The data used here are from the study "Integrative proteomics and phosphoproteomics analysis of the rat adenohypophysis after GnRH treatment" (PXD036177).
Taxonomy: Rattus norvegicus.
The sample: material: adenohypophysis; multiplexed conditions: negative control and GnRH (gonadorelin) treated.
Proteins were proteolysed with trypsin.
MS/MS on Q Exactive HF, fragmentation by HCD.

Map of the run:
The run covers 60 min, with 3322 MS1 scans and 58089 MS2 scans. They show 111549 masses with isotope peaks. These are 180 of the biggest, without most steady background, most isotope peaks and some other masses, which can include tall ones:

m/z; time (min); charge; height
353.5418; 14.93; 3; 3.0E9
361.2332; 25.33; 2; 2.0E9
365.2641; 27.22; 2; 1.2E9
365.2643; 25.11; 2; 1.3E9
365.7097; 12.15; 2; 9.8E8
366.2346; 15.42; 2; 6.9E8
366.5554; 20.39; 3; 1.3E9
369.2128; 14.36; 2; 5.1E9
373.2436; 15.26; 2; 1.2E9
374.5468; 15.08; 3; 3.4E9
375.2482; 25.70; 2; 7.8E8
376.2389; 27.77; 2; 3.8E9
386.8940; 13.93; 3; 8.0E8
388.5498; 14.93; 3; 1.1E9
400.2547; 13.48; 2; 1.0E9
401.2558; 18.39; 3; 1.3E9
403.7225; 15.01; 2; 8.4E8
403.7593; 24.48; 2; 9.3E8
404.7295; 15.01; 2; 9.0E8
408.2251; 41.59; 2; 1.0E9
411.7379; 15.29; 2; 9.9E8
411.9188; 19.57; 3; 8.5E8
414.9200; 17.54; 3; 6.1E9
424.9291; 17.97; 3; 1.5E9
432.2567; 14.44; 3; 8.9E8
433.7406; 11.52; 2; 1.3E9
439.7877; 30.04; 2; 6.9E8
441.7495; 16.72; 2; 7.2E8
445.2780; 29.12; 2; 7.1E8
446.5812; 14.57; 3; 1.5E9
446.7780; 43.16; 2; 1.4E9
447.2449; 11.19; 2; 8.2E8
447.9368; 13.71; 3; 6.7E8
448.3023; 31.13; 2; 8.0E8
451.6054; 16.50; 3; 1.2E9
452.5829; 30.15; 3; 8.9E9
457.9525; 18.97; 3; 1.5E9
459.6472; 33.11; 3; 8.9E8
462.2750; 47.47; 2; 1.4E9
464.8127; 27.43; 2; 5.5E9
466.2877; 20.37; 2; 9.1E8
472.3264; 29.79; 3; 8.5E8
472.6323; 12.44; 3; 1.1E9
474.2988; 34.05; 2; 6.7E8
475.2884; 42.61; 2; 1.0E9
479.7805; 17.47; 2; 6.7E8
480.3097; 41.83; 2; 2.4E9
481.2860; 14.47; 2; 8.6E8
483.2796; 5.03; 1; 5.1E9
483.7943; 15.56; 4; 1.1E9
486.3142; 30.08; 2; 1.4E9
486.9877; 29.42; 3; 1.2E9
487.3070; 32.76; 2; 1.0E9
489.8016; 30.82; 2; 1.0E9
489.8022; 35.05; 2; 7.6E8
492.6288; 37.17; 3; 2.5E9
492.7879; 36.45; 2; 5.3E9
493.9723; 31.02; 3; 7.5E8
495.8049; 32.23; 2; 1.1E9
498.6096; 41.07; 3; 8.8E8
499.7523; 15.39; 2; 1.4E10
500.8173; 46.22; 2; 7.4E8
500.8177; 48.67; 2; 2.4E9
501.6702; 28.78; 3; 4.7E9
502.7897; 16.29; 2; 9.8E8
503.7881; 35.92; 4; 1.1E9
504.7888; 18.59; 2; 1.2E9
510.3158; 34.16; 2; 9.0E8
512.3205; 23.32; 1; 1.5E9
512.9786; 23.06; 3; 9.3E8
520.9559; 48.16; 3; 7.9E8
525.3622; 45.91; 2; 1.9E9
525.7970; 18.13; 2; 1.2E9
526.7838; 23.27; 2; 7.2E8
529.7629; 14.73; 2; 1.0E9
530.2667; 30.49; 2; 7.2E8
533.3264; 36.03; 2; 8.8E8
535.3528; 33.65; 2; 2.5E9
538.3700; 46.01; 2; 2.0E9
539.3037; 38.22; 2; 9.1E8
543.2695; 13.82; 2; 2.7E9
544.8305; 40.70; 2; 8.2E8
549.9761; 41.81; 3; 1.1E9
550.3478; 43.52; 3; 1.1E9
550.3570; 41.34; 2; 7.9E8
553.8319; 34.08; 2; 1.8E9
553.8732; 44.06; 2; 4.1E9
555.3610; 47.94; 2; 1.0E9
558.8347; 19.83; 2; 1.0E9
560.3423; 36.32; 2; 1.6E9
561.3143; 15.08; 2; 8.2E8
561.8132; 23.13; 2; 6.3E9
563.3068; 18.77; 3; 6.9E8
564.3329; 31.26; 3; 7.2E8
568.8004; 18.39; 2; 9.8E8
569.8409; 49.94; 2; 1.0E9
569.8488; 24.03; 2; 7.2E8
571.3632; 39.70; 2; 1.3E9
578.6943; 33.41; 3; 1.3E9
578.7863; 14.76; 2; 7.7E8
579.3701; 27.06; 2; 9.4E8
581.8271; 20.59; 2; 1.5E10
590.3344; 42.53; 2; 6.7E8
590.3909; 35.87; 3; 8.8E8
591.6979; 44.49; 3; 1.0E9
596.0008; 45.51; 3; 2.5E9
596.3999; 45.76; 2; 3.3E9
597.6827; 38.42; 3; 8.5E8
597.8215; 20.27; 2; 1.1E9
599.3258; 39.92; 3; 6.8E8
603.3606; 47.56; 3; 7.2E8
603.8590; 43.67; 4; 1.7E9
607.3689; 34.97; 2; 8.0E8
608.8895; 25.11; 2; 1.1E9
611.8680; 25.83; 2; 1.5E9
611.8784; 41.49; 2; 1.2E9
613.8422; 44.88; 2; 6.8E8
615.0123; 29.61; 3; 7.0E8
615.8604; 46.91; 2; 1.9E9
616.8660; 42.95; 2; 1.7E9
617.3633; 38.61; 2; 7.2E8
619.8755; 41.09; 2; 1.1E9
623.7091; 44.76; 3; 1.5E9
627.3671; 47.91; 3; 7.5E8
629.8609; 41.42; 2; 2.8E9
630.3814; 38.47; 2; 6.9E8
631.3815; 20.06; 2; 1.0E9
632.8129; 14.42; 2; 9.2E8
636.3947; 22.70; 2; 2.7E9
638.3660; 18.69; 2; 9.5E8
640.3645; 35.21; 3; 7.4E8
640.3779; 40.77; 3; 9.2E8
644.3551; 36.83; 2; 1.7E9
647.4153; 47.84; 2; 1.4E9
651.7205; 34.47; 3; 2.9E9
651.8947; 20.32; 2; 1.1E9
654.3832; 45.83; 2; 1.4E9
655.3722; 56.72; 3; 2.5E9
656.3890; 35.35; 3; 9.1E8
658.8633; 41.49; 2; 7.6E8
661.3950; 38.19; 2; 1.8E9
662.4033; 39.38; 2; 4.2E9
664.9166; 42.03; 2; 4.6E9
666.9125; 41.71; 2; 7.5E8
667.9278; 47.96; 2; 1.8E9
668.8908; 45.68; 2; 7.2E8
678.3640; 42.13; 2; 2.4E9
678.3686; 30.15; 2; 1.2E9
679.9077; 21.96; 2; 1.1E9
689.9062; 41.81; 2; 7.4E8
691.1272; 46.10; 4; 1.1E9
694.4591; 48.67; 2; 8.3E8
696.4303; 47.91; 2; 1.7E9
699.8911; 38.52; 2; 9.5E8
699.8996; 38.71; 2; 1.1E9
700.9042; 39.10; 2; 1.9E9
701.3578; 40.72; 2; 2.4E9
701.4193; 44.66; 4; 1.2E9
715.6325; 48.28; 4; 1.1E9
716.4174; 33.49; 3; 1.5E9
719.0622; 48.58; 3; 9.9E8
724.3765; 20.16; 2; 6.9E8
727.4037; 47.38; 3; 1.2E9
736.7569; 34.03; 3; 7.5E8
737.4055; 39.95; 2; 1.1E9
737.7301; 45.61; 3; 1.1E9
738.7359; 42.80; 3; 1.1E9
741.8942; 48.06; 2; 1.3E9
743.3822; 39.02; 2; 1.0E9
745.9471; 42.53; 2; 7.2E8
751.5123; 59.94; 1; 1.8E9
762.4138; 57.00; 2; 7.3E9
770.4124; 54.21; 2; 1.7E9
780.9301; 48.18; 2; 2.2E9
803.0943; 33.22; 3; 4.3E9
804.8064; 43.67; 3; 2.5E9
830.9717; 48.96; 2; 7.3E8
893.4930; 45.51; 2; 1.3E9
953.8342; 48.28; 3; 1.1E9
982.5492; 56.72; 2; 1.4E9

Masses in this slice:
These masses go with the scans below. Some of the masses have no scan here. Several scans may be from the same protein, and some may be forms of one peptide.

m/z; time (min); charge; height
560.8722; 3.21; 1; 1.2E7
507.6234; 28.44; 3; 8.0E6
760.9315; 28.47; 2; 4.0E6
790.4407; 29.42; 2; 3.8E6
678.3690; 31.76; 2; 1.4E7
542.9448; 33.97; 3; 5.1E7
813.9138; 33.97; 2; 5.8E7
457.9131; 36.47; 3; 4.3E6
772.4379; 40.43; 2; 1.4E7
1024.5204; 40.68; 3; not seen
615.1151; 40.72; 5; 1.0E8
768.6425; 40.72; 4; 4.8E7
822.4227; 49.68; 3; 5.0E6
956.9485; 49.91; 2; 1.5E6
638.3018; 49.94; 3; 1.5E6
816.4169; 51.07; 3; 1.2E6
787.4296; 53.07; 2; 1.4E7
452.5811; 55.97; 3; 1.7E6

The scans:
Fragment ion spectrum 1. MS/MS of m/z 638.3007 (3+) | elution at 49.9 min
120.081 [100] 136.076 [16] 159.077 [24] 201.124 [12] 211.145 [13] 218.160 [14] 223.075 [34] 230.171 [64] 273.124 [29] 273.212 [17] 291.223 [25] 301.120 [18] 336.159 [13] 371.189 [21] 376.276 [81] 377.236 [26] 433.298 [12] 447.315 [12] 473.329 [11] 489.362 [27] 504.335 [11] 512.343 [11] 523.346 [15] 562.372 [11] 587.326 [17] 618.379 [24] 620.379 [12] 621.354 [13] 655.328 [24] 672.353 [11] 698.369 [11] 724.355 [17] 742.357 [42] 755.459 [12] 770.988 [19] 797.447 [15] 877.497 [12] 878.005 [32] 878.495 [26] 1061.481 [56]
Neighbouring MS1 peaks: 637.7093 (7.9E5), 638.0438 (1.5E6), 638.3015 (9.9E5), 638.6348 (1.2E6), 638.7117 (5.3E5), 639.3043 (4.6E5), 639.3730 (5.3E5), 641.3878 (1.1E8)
Best candidate: [TMT6plex]-YFDSFGDLSSASAIM[Oxidation]G
Assignment confidence: 0.80
Alternative assignments: something unlisted, probability 0.20
From: Hemoglobin subunit beta-1 (Hbb, P02091) (or a close relative), if the peptide is right
Peak identities: {"immonium F": 120.081, "tag ion": 230.171, "b7": 1061.481, "b4": 742.357, "y2": 223.075, "b3": 655.328, "y2-CH4SO": 159.077, "b4-H2O": 724.355, "immonium Y": 136.076, "y3": 336.159}

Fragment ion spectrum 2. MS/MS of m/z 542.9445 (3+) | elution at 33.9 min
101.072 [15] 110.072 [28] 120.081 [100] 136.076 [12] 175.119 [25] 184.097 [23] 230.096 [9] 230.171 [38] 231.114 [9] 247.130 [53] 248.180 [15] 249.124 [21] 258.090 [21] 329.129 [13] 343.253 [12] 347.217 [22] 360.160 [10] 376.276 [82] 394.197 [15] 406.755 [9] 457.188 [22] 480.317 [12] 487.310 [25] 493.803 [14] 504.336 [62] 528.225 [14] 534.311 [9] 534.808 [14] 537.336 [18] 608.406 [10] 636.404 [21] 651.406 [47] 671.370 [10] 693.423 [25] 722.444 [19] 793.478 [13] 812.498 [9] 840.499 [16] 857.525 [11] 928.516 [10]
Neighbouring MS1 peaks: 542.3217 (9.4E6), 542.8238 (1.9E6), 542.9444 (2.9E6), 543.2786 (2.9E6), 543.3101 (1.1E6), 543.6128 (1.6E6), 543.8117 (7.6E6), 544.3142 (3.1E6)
Best candidate: EFTPC[Carbamidomethyl]AQAAFQK[TMT6plex]
Assignment confidence: 0.90
From: Hemoglobin subunit beta-1 (Hbb, P02091) (or a close relative)
Peak identities: {"immonium F": 120.081, "y1": 376.276, "y2": 504.336, "y3": 651.406, "tag ion": 230.171, "y2-NH3": 487.310, "int PC[Carbamidomethyl]AQ": 457.188, "a2": 249.124, "int PC[Carbamidomethyl]": 258.090, "y4": 722.444, "immonium Q": 101.072, "int PC[Carbamidomethyl]AQA": 528.225, "int PC[Carbamidomethyl]A": 329.129, "y5": 793.478, "b3-H2O": 360.160, "int PC[Carbamidomethyl]-CO": 230.096}

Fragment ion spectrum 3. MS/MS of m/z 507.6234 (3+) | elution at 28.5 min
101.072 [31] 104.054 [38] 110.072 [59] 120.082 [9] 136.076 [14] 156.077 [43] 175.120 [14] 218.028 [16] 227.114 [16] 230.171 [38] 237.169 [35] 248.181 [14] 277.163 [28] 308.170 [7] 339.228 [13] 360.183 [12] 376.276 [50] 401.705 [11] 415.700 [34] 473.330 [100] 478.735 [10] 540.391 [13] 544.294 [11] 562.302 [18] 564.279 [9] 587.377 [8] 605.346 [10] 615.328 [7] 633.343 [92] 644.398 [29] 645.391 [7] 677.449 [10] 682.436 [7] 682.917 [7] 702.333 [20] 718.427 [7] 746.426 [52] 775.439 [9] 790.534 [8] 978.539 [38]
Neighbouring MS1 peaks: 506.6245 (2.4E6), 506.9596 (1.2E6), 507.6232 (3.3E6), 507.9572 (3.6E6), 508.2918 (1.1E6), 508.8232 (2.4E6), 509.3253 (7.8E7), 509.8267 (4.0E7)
Best candidate: [TMT6plex]-SSASAIMGNPK[TMT6plex]
Assignment confidence: 0.99
From: Hemoglobin subunit beta-1 (Hbb, P02091) (or a close relative)
Peak identities: {"y2": 473.330, "b5": 633.343, "b6": 746.426, "y1": 376.276, "immonium M": 104.054, "tag ion": 230.171, "y2^2": 237.169, "y4": 644.398, "b4": 562.302, "b4-H2O": 544.294, "a5": 605.346, "y5": 775.439, "y3": 587.377, "b5-H2O": 615.328}

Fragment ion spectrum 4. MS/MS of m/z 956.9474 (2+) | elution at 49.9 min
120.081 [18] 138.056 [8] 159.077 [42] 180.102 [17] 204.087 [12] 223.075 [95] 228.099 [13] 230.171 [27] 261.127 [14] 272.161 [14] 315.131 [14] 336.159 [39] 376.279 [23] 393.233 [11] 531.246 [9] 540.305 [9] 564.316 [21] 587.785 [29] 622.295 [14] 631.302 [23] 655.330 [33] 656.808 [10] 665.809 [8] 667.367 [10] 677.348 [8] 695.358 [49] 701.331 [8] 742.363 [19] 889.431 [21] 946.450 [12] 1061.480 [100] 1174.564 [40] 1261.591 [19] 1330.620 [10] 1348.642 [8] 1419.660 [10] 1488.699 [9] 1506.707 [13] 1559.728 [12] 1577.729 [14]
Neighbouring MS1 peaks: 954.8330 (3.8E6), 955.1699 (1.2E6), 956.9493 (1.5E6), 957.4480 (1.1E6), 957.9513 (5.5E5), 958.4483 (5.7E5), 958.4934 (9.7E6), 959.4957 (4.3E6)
Best candidate: [TMT6plex]-YFDSFGDLSSASAIM[Oxidation]G
Assignment confidence: 0.99
From: Hemoglobin subunit beta-1 (Hbb, P02091) (or a close relative)
Peak identities: {"b7": 1061.480, "y2": 223.075, "y2-CH4SO": 159.077, "b8": 1174.564, "y3": 336.159, "b3": 655.330, "tag ion": 230.171, "b5": 889.431, "b9": 1261.591, "b4": 742.363, "immonium F": 120.081, "int IM[Oxidation]": 261.127, "b13": 1577.729, "y3-CH4SO": 272.161, "b12": 1506.707, "b13-H2O": 1559.728, "b6": 946.450, "b1": 393.233, "b11": 1419.660, "b10-H2O": 1330.620, "b2": 540.305, "b12-H2O": 1488.699, "b10": 1348.642}

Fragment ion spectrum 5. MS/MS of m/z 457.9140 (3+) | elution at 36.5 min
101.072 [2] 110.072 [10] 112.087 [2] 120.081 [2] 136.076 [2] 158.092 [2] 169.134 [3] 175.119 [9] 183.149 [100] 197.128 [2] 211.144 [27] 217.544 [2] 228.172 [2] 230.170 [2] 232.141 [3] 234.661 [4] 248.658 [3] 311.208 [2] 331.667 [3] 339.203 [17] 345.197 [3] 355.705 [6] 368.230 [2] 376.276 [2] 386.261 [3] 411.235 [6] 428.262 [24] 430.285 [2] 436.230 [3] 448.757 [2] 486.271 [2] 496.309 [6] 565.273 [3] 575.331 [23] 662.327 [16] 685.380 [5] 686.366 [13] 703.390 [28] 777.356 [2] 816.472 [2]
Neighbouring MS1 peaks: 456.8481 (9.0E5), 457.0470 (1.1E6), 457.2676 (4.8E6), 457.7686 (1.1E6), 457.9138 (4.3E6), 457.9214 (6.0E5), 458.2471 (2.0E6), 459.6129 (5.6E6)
Best candidate: [TMT6plex]-LH[Oxidation]VDPENFR
Assignment confidence: 0.75
Alternative assignments: something unlisted, probability 0.25
From: Hemoglobin subunit beta-1 (Hbb, P02091) (or a close relative), if the peptide is right
Peak identities: {"y5": 662.327, "precursor^2": 686.366, "immonium H": 110.072, "y1": 175.119, "b2": 496.309, "b4^2": 355.705, "b2^2": 248.658, "y3": 436.230, "y4": 565.273, "y5^2": 331.667, "tag ion": 230.170, "y1-NH3": 158.092, "y6": 777.356, "immonium F": 120.081, "immonium R-NH3": 112.087}

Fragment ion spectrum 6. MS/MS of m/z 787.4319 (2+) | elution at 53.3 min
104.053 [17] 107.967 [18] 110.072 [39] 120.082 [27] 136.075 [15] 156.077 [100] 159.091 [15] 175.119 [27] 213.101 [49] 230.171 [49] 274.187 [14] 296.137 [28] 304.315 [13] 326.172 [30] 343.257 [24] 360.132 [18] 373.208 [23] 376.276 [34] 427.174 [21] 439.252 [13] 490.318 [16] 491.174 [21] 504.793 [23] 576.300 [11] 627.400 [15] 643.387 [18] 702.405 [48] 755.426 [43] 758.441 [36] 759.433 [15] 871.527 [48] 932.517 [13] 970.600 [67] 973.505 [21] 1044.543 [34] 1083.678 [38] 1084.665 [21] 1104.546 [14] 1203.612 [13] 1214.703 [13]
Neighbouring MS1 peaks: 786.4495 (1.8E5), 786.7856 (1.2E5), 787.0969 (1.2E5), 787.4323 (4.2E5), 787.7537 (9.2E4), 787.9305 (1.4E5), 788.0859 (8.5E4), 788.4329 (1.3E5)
Best candidate: [TMT6plex]-LLGNMIVIMM[Oxidation]GH
Assignment confidence: 0.95
From: a variant or close relative of Hemoglobin subunit beta-1 (Hbb, P02091)
Peak identities: {"y1": 156.077, "b7": 970.600, "tag ion": 230.171, "y2": 213.101, "b6": 871.527, "precursor-CH4SO^2": 755.426, "immonium H": 110.072, "b8": 1083.678, "b5": 758.441, "y3-CH4SO": 296.137, "b1": 343.257, "y4-CH4SO": 427.174, "y4": 491.174, "y3": 360.132, "immonium M": 104.053, "b4": 627.400, "b9": 1214.703}

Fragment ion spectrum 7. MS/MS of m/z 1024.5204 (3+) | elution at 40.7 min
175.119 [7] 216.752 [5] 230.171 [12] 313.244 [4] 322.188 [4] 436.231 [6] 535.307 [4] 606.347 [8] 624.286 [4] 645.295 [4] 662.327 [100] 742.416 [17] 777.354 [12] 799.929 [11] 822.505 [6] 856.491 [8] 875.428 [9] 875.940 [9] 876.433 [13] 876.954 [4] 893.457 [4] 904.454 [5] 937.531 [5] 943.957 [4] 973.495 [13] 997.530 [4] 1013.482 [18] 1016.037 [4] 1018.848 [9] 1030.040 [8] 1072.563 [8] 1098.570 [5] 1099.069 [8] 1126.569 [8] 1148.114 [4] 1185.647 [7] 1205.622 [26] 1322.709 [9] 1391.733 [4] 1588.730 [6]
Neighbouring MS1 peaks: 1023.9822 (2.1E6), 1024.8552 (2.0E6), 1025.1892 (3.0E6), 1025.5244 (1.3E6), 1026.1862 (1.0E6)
Best candidate: [TMT6plex]-GTFAHLSELHC[Trioxidation]DK[TMT6plex]LHVDPENFR
Assignment confidence: 0.90
From: Hemoglobin subunit beta-1 (Hbb, P02091) (or a close relative)
Peak identities: {"y5": 662.327, "b17^2": 1205.622, "y8": 1013.482, "y10^2": 742.416, "b13^2": 973.495, "y6": 777.354, "tag ion": 230.171, "y11^2": 799.929, "precursor-NH3^3": 1018.848, "b10": 1322.709, "y12^2": 875.428, "b6": 856.491, "b15^2 13C": 1099.069, "b14^2": 1030.040, "b8": 1072.563, "y9": 1126.569, "b4": 606.347, "y1": 175.119, "b9": 1185.647, "b12": 1588.730, "y3": 436.231, "b15^2": 1098.570, "b16^2": 1148.114, "y5-NH3": 645.295, "b3": 535.307, "int C[Trioxidation]DK[TMT6plex]": 624.286, "y13^2": 943.957, "y2": 322.188}

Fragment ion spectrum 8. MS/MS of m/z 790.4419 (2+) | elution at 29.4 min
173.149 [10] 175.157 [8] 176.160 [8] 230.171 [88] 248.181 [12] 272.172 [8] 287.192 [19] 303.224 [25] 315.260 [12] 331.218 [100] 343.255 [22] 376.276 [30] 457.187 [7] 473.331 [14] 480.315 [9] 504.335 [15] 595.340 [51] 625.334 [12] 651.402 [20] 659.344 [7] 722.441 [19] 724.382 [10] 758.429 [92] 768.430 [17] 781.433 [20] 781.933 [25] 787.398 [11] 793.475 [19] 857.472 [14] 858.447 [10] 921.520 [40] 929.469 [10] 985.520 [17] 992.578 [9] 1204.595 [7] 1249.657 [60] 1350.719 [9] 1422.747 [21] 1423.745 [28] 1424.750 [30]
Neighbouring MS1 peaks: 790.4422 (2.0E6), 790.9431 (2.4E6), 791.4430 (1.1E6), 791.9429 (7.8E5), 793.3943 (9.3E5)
Compared with scan 2, this peptide measures about 46.94 Da lighter. Shared peaks include that scan's y1, y2, y3, y4 and y5.
Best candidate: [TMT6plex]-TPC[Carbamidomethyl]AQAAFQK[TMT6plex]
Assignment confidence: 0.99
From: Hemoglobin subunit beta-1 (Hbb, P02091) (or a close relative)
Peak identities: {"b1": 331.218, "tag ion": 230.171, "y9": 1249.657, "y1": 376.276, "precursor-NH3^2": 781.933, "a1": 303.224, "y3": 651.402, "precursor-H2O^2": 781.433, "y4": 722.441, "y5": 793.475, "y2": 504.335, "y9^2": 625.334, "b5": 787.398, "b6": 858.447, "b7": 929.469, "y7": 992.578, "b4": 659.344, "b9": 1204.595, "int PC[Carbamidomethyl]AQ": 457.187}

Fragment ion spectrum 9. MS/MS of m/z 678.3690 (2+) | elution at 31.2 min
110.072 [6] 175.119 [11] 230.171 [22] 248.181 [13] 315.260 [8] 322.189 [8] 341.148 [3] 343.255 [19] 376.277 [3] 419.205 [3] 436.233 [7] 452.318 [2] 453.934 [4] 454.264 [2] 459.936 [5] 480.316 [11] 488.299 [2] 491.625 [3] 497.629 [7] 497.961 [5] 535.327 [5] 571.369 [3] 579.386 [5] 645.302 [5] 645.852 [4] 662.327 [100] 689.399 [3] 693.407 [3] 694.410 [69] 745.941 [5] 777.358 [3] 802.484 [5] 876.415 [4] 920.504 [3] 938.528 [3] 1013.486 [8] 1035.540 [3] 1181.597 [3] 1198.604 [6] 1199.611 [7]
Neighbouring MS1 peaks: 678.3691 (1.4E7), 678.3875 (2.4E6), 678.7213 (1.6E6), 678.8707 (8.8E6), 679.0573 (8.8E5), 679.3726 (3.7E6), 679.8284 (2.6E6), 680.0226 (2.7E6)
Relative to scan 7, this peptide measures about 1715.82 Da lighter. Shared peaks include scan 7's y1, y2, y3, y5, y6 and y8.
Best candidate: [TMT6plex]-LHVDPENFR
Assignment confidence: 0.99
From: Hemoglobin subunit beta-1 (Hbb, P02091) (or a close relative)
Peak identities: {"y5": 662.327, "b4": 694.410, "tag ion": 230.171, "b1": 343.255, "y1": 175.119, "b2": 480.316, "y8": 1013.486, "y2": 322.189, "a1": 315.260, "y3": 436.233, "immonium H": 110.072, "b3": 579.386, "y5-NH3": 645.302, "y7": 876.415, "y3-NH3": 419.205, "int PEN": 341.148, "y6": 777.358, "b6": 920.504, "a2": 452.318}

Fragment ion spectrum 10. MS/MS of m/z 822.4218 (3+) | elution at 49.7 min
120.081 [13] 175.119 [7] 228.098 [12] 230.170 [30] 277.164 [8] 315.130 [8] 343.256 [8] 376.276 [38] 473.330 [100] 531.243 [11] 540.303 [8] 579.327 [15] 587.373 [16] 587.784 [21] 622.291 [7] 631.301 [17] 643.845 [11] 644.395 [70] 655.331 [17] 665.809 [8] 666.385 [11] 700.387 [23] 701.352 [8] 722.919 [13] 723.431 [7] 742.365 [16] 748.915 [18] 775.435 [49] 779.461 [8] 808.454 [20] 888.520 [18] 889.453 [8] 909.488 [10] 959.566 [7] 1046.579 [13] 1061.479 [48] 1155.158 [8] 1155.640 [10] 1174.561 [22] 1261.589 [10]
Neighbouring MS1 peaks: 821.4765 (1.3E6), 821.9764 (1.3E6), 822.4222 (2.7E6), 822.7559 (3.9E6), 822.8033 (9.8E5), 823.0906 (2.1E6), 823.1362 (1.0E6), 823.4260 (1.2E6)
Relative to scan 3, the neutral mass is about 944.40 Da heavier. Recurring here: scan 3's y1, y2, y3, y4 and y5.
Best candidate: [TMT6plex]-YFDSFGDLSSASAIMGNPK[TMT6plex]
Assignment confidence: 0.99
From: Hemoglobin subunit beta-1 (Hbb, P02091) (or a close relative)
Peak identities: {"y2": 473.330, "y4": 644.395, "y5": 775.435, "b7": 1061.479, "y1": 376.276, "tag ion": 230.170, "b8": 1174.561, "y6": 888.520, "b3": 655.331, "y3": 587.373, "b4": 742.365, "immonium F": 120.081, "y8": 1046.579, "b9": 1261.589, "b2": 540.303, "y7": 959.566}

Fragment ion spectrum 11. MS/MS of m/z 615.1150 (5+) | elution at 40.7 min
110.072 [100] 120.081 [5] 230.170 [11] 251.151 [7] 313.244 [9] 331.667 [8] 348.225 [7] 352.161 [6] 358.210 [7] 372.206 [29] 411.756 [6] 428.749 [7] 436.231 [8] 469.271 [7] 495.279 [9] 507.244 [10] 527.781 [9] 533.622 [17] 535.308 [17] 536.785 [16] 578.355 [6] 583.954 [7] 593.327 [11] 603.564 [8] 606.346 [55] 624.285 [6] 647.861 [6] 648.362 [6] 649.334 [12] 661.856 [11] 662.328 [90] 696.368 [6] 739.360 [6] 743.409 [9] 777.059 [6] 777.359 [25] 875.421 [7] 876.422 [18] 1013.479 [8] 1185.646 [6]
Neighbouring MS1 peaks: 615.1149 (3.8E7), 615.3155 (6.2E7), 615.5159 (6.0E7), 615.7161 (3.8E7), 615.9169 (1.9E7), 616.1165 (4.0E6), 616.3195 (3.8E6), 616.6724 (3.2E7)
Same neutral mass as scan 7, at another charge and at about the same time. Shared peaks include scan 7's b3, b4, b9, y3, y5, y6, y8 and y12^2.
Best candidate: [TMT6plex]-GTFAHLSELHC[Trioxidation]DK[TMT6plex]LHVDPENFR
Assignment confidence: 0.85
Alternative assignments: something unlisted, probability 0.15
From: Hemoglobin subunit beta-1 (Hbb, P02091) (or a close relative)
Peak identities: {"immonium H": 110.072, "y5": 662.328, "b4": 606.346, "b5^2": 372.206, "y6": 777.359, "y7": 876.422, "y11^3": 533.622, "b3": 535.308, "b8^2": 536.785, "b13^3": 649.334, "b10^2": 661.856, "tag ion": 230.170, "b9^2": 593.327, "y8^2": 507.244, "b8-H2O^2": 527.781, "y10^3": 495.279, "b5": 743.409, "y8": 1013.479, "y3": 436.231, "y5^2": 331.667, "b6^2": 428.749, "y12^2": 875.421, "int HL": 251.151, "y12^3": 583.954, "int HVD": 352.161, "b9": 1185.646, "a4": 578.355, "int C[Trioxidation]DK[TMT6plex]": 624.285, "y16^3": 739.360, "y17^3": 777.059, "immonium F": 120.081}

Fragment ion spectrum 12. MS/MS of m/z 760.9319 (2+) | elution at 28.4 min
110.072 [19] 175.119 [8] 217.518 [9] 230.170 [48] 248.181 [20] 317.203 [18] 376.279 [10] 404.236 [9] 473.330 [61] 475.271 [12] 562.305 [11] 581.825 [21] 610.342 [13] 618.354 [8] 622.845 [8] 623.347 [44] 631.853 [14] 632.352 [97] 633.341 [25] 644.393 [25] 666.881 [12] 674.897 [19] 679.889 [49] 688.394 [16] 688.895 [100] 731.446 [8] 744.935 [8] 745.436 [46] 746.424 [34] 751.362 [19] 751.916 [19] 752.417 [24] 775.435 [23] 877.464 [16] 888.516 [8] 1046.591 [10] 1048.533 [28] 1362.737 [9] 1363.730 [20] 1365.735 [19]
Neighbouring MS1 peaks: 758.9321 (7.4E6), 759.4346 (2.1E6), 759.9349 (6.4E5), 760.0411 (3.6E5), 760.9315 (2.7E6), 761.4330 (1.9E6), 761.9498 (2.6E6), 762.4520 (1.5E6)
Same neutral mass as scan 3, at another charge and at about the same time. The peaks in common include that scan's b4, b5, b6, y1, y2, y4 and y5.
Best candidate: [TMT6plex]-SSASAIMGNPK[TMT6plex]
Assignment confidence: 0.99
From: Hemoglobin subunit beta-1 (Hbb, P02091) (or a close relative)
Peak identities: {"y2": 473.330, "tag ion": 230.170, "b6": 746.424, "b9": 1048.533, "b5": 633.341, "y4": 644.393, "precursor-NH3^2": 752.417, "y5": 775.435, "precursor-H2O^2": 751.916, "b1": 317.203, "b7": 877.464, "b3": 475.271, "b4": 562.305, "y8": 1046.591, "y1": 376.279, "b2": 404.236, "y6": 888.516}

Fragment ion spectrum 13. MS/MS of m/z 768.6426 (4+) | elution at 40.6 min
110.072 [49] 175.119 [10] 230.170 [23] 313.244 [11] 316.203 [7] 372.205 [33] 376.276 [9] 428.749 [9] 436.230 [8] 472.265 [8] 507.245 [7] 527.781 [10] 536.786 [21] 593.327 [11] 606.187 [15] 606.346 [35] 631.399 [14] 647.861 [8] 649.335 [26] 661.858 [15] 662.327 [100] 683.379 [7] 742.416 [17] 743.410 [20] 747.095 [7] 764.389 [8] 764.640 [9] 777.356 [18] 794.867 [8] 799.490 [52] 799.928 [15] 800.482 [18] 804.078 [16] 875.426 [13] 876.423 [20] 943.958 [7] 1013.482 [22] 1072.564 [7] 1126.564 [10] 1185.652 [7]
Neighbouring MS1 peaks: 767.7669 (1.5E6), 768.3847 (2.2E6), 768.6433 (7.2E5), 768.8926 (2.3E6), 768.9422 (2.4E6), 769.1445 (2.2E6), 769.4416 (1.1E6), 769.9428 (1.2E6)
Same neutral mass as scan 7, in a different charge state and at about the same time. The peaks in common include scan 7's y5, y6, y8, y9, y10^2, y11^2, y12^2 and y13^2.
Best candidate: [TMT6plex]-GTFAHLSELHC[Trioxidation]DK[TMT6plex]LHVDPENFR
Assignment confidence: 0.90
From: Hemoglobin subunit beta-1 (Hbb, P02091) (or a close relative)
Peak identities: {"y5": 662.327, "immonium H": 110.072, "b4": 606.346, "b5^2": 372.205, "b13^3": 649.335, "tag ion": 230.170, "y8": 1013.482, "b8^2": 536.786, "b5": 743.410, "y7": 876.423, "y6": 777.356, "y10^2": 742.416, "b17^3": 804.078, "b10^2": 661.858, "y11^2": 799.928, "y12^2": 875.426, "b9^2": 593.327, "b8-H2O^2": 527.781, "y1": 175.119, "y9": 1126.564, "b6^2": 428.749, "precursor-NH3^4 13C": 764.640, "b7^2": 472.265, "precursor-NH3^4": 764.389, "b12^2": 794.867, "y3": 436.230, "b9": 1185.652, "y8^2": 507.245, "y13^2": 943.958, "b8": 1072.564}

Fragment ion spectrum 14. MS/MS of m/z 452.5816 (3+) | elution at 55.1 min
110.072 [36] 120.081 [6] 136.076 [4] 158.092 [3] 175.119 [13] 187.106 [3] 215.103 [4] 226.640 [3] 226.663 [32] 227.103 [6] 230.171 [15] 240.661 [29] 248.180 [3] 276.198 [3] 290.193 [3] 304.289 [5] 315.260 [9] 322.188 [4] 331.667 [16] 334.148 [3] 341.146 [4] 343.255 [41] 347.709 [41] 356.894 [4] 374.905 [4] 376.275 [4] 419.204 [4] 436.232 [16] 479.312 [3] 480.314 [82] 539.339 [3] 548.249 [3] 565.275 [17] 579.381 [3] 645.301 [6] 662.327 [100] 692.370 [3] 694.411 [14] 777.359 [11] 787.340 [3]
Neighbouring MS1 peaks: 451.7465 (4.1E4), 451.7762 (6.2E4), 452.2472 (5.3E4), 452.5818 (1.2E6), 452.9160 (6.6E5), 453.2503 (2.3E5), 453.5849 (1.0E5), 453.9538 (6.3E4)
The same neutral mass as scan 9, in a different charge state, but 24 min later. Recurring here: that scan's b2, b3, b4, y1, y2, y3, y5 and y6.
Best candidate: [TMT6plex]-LHVDPENFR
Assignment confidence: 0.99
From: Hemoglobin subunit beta-1 (Hbb, P02091) (or a close relative)
Peak identities: {"y5": 662.327, "b2": 480.314, "b4^2": 347.709, "b1": 343.255, "immonium H": 110.072, "b2^2": 240.661, "y4": 565.275, "y5^2": 331.667, "y3": 436.232, "tag ion": 230.171, "b4": 694.411, "y1": 175.119, "y6": 777.359, "a1": 315.260, "immonium F": 120.081, "int PE": 227.103, "y5-NH3": 645.301, "y2": 322.188, "int VD": 215.103, "y3-NH3": 419.204, "int PEN": 341.146, "y1-NH3": 158.092, "b3^2": 290.193, "b3": 579.381, "y4-NH3": 548.249, "int VD-CO": 187.106}

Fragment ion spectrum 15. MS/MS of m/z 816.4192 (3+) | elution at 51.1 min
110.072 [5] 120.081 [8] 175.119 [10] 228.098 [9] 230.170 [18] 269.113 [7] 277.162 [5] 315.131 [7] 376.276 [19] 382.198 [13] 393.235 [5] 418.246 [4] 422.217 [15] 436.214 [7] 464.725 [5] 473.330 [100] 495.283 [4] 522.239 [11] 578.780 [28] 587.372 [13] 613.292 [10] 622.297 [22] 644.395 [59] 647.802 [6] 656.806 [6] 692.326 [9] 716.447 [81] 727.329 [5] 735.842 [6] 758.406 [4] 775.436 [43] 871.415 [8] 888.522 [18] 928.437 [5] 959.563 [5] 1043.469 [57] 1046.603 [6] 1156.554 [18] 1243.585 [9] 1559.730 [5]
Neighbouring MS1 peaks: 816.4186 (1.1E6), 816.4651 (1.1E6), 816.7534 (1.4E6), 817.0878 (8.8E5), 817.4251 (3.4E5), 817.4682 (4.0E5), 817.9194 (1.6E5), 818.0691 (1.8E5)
Best candidate: [TMT6plex]-YFDS[Dehydrated]FGDLSSASAIMGNPK[TMT6plex]
Assignment confidence: 0.50
Alternative assignments: [TMT6plex]-YFD[Dehydrated]SFGDLSSASAIMGNPK[TMT6plex], probability 0.40
These differ only in where the modification sits.
From: Hemoglobin subunit beta-1 (Hbb, P02091) (or a close relative)
Peak identities (best match): {"y2": 473.330, "y4": 644.395, "b7": 1043.469, "y5": 775.436, "y1": 376.276, "y6": 888.522, "b8": 1156.554, "tag ion": 230.170, "y3": 587.372, "b9": 1243.585, "immonium F": 120.081, "b5": 871.415, "y7": 959.563, "b6": 928.437, "b1": 393.235, "b13": 1559.730, "y5-NH3": 758.406}

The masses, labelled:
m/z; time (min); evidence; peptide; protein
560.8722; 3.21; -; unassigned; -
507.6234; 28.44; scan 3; [TMT6plex]-SSASAIMGNPK[TMT6plex]; Hbb (or a close relative)
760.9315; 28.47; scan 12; [TMT6plex]-SSASAIMGNPK[TMT6plex]; Hbb (or a close relative)
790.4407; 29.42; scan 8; [TMT6plex]-TPC[Carbamidomethyl]AQAAFQK[TMT6plex]; Hbb (or a close relative)
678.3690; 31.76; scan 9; [TMT6plex]-LHVDPENFR; Hbb (or a close relative)
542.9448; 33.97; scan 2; EFTPC[Carbamidomethyl]AQAAFQK[TMT6plex]; Hbb (or a close relative)
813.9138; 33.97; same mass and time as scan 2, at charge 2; EFTPC[Carbamidomethyl]AQAAFQK[TMT6plex]; Hbb (or a close relative)
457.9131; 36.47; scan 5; [TMT6plex]-LH[Oxidation]VDPENFR (uncertain); Hbb (or a close relative), if the peptide is right
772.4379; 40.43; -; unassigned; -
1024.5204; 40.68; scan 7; [TMT6plex]-GTFAHLSELHC[Trioxidation]DK[TMT6plex]LHVDPENFR; Hbb (or a close relative)
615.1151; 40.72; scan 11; [TMT6plex]-GTFAHLSELHC[Trioxidation]DK[TMT6plex]LHVDPENFR; Hbb (or a close relative)
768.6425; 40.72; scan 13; [TMT6plex]-GTFAHLSELHC[Trioxidation]DK[TMT6plex]LHVDPENFR; Hbb (or a close relative)
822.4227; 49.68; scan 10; [TMT6plex]-YFDSFGDLSSASAIMGNPK[TMT6plex]; Hbb (or a close relative)
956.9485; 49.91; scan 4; [TMT6plex]-YFDSFGDLSSASAIM[Oxidation]G; Hbb (or a close relative)
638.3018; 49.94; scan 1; [TMT6plex]-YFDSFGDLSSASAIM[Oxidation]G (uncertain); Hbb (or a close relative), if the peptide is right
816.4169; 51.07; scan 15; [TMT6plex]-YFDS[Dehydrated]FGDLSSASAIMGNPK[TMT6plex] (site uncertain); Hbb (or a close relative)
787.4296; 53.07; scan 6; [TMT6plex]-LLGNMIVIMM[Oxidation]GH; a variant or close relative of Hbb
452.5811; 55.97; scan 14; [TMT6plex]-LHVDPENFR; Hbb (or a close relative)

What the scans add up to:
- Scans 2, 3, 4, 6, 7, 8, 9, 10, 11, 12, 13, 14 and 15: 8 peptides of Hemoglobin subunit beta-1 (Hbb, P02091) or of its close relatives. Scans 1 and 5 may belong here too.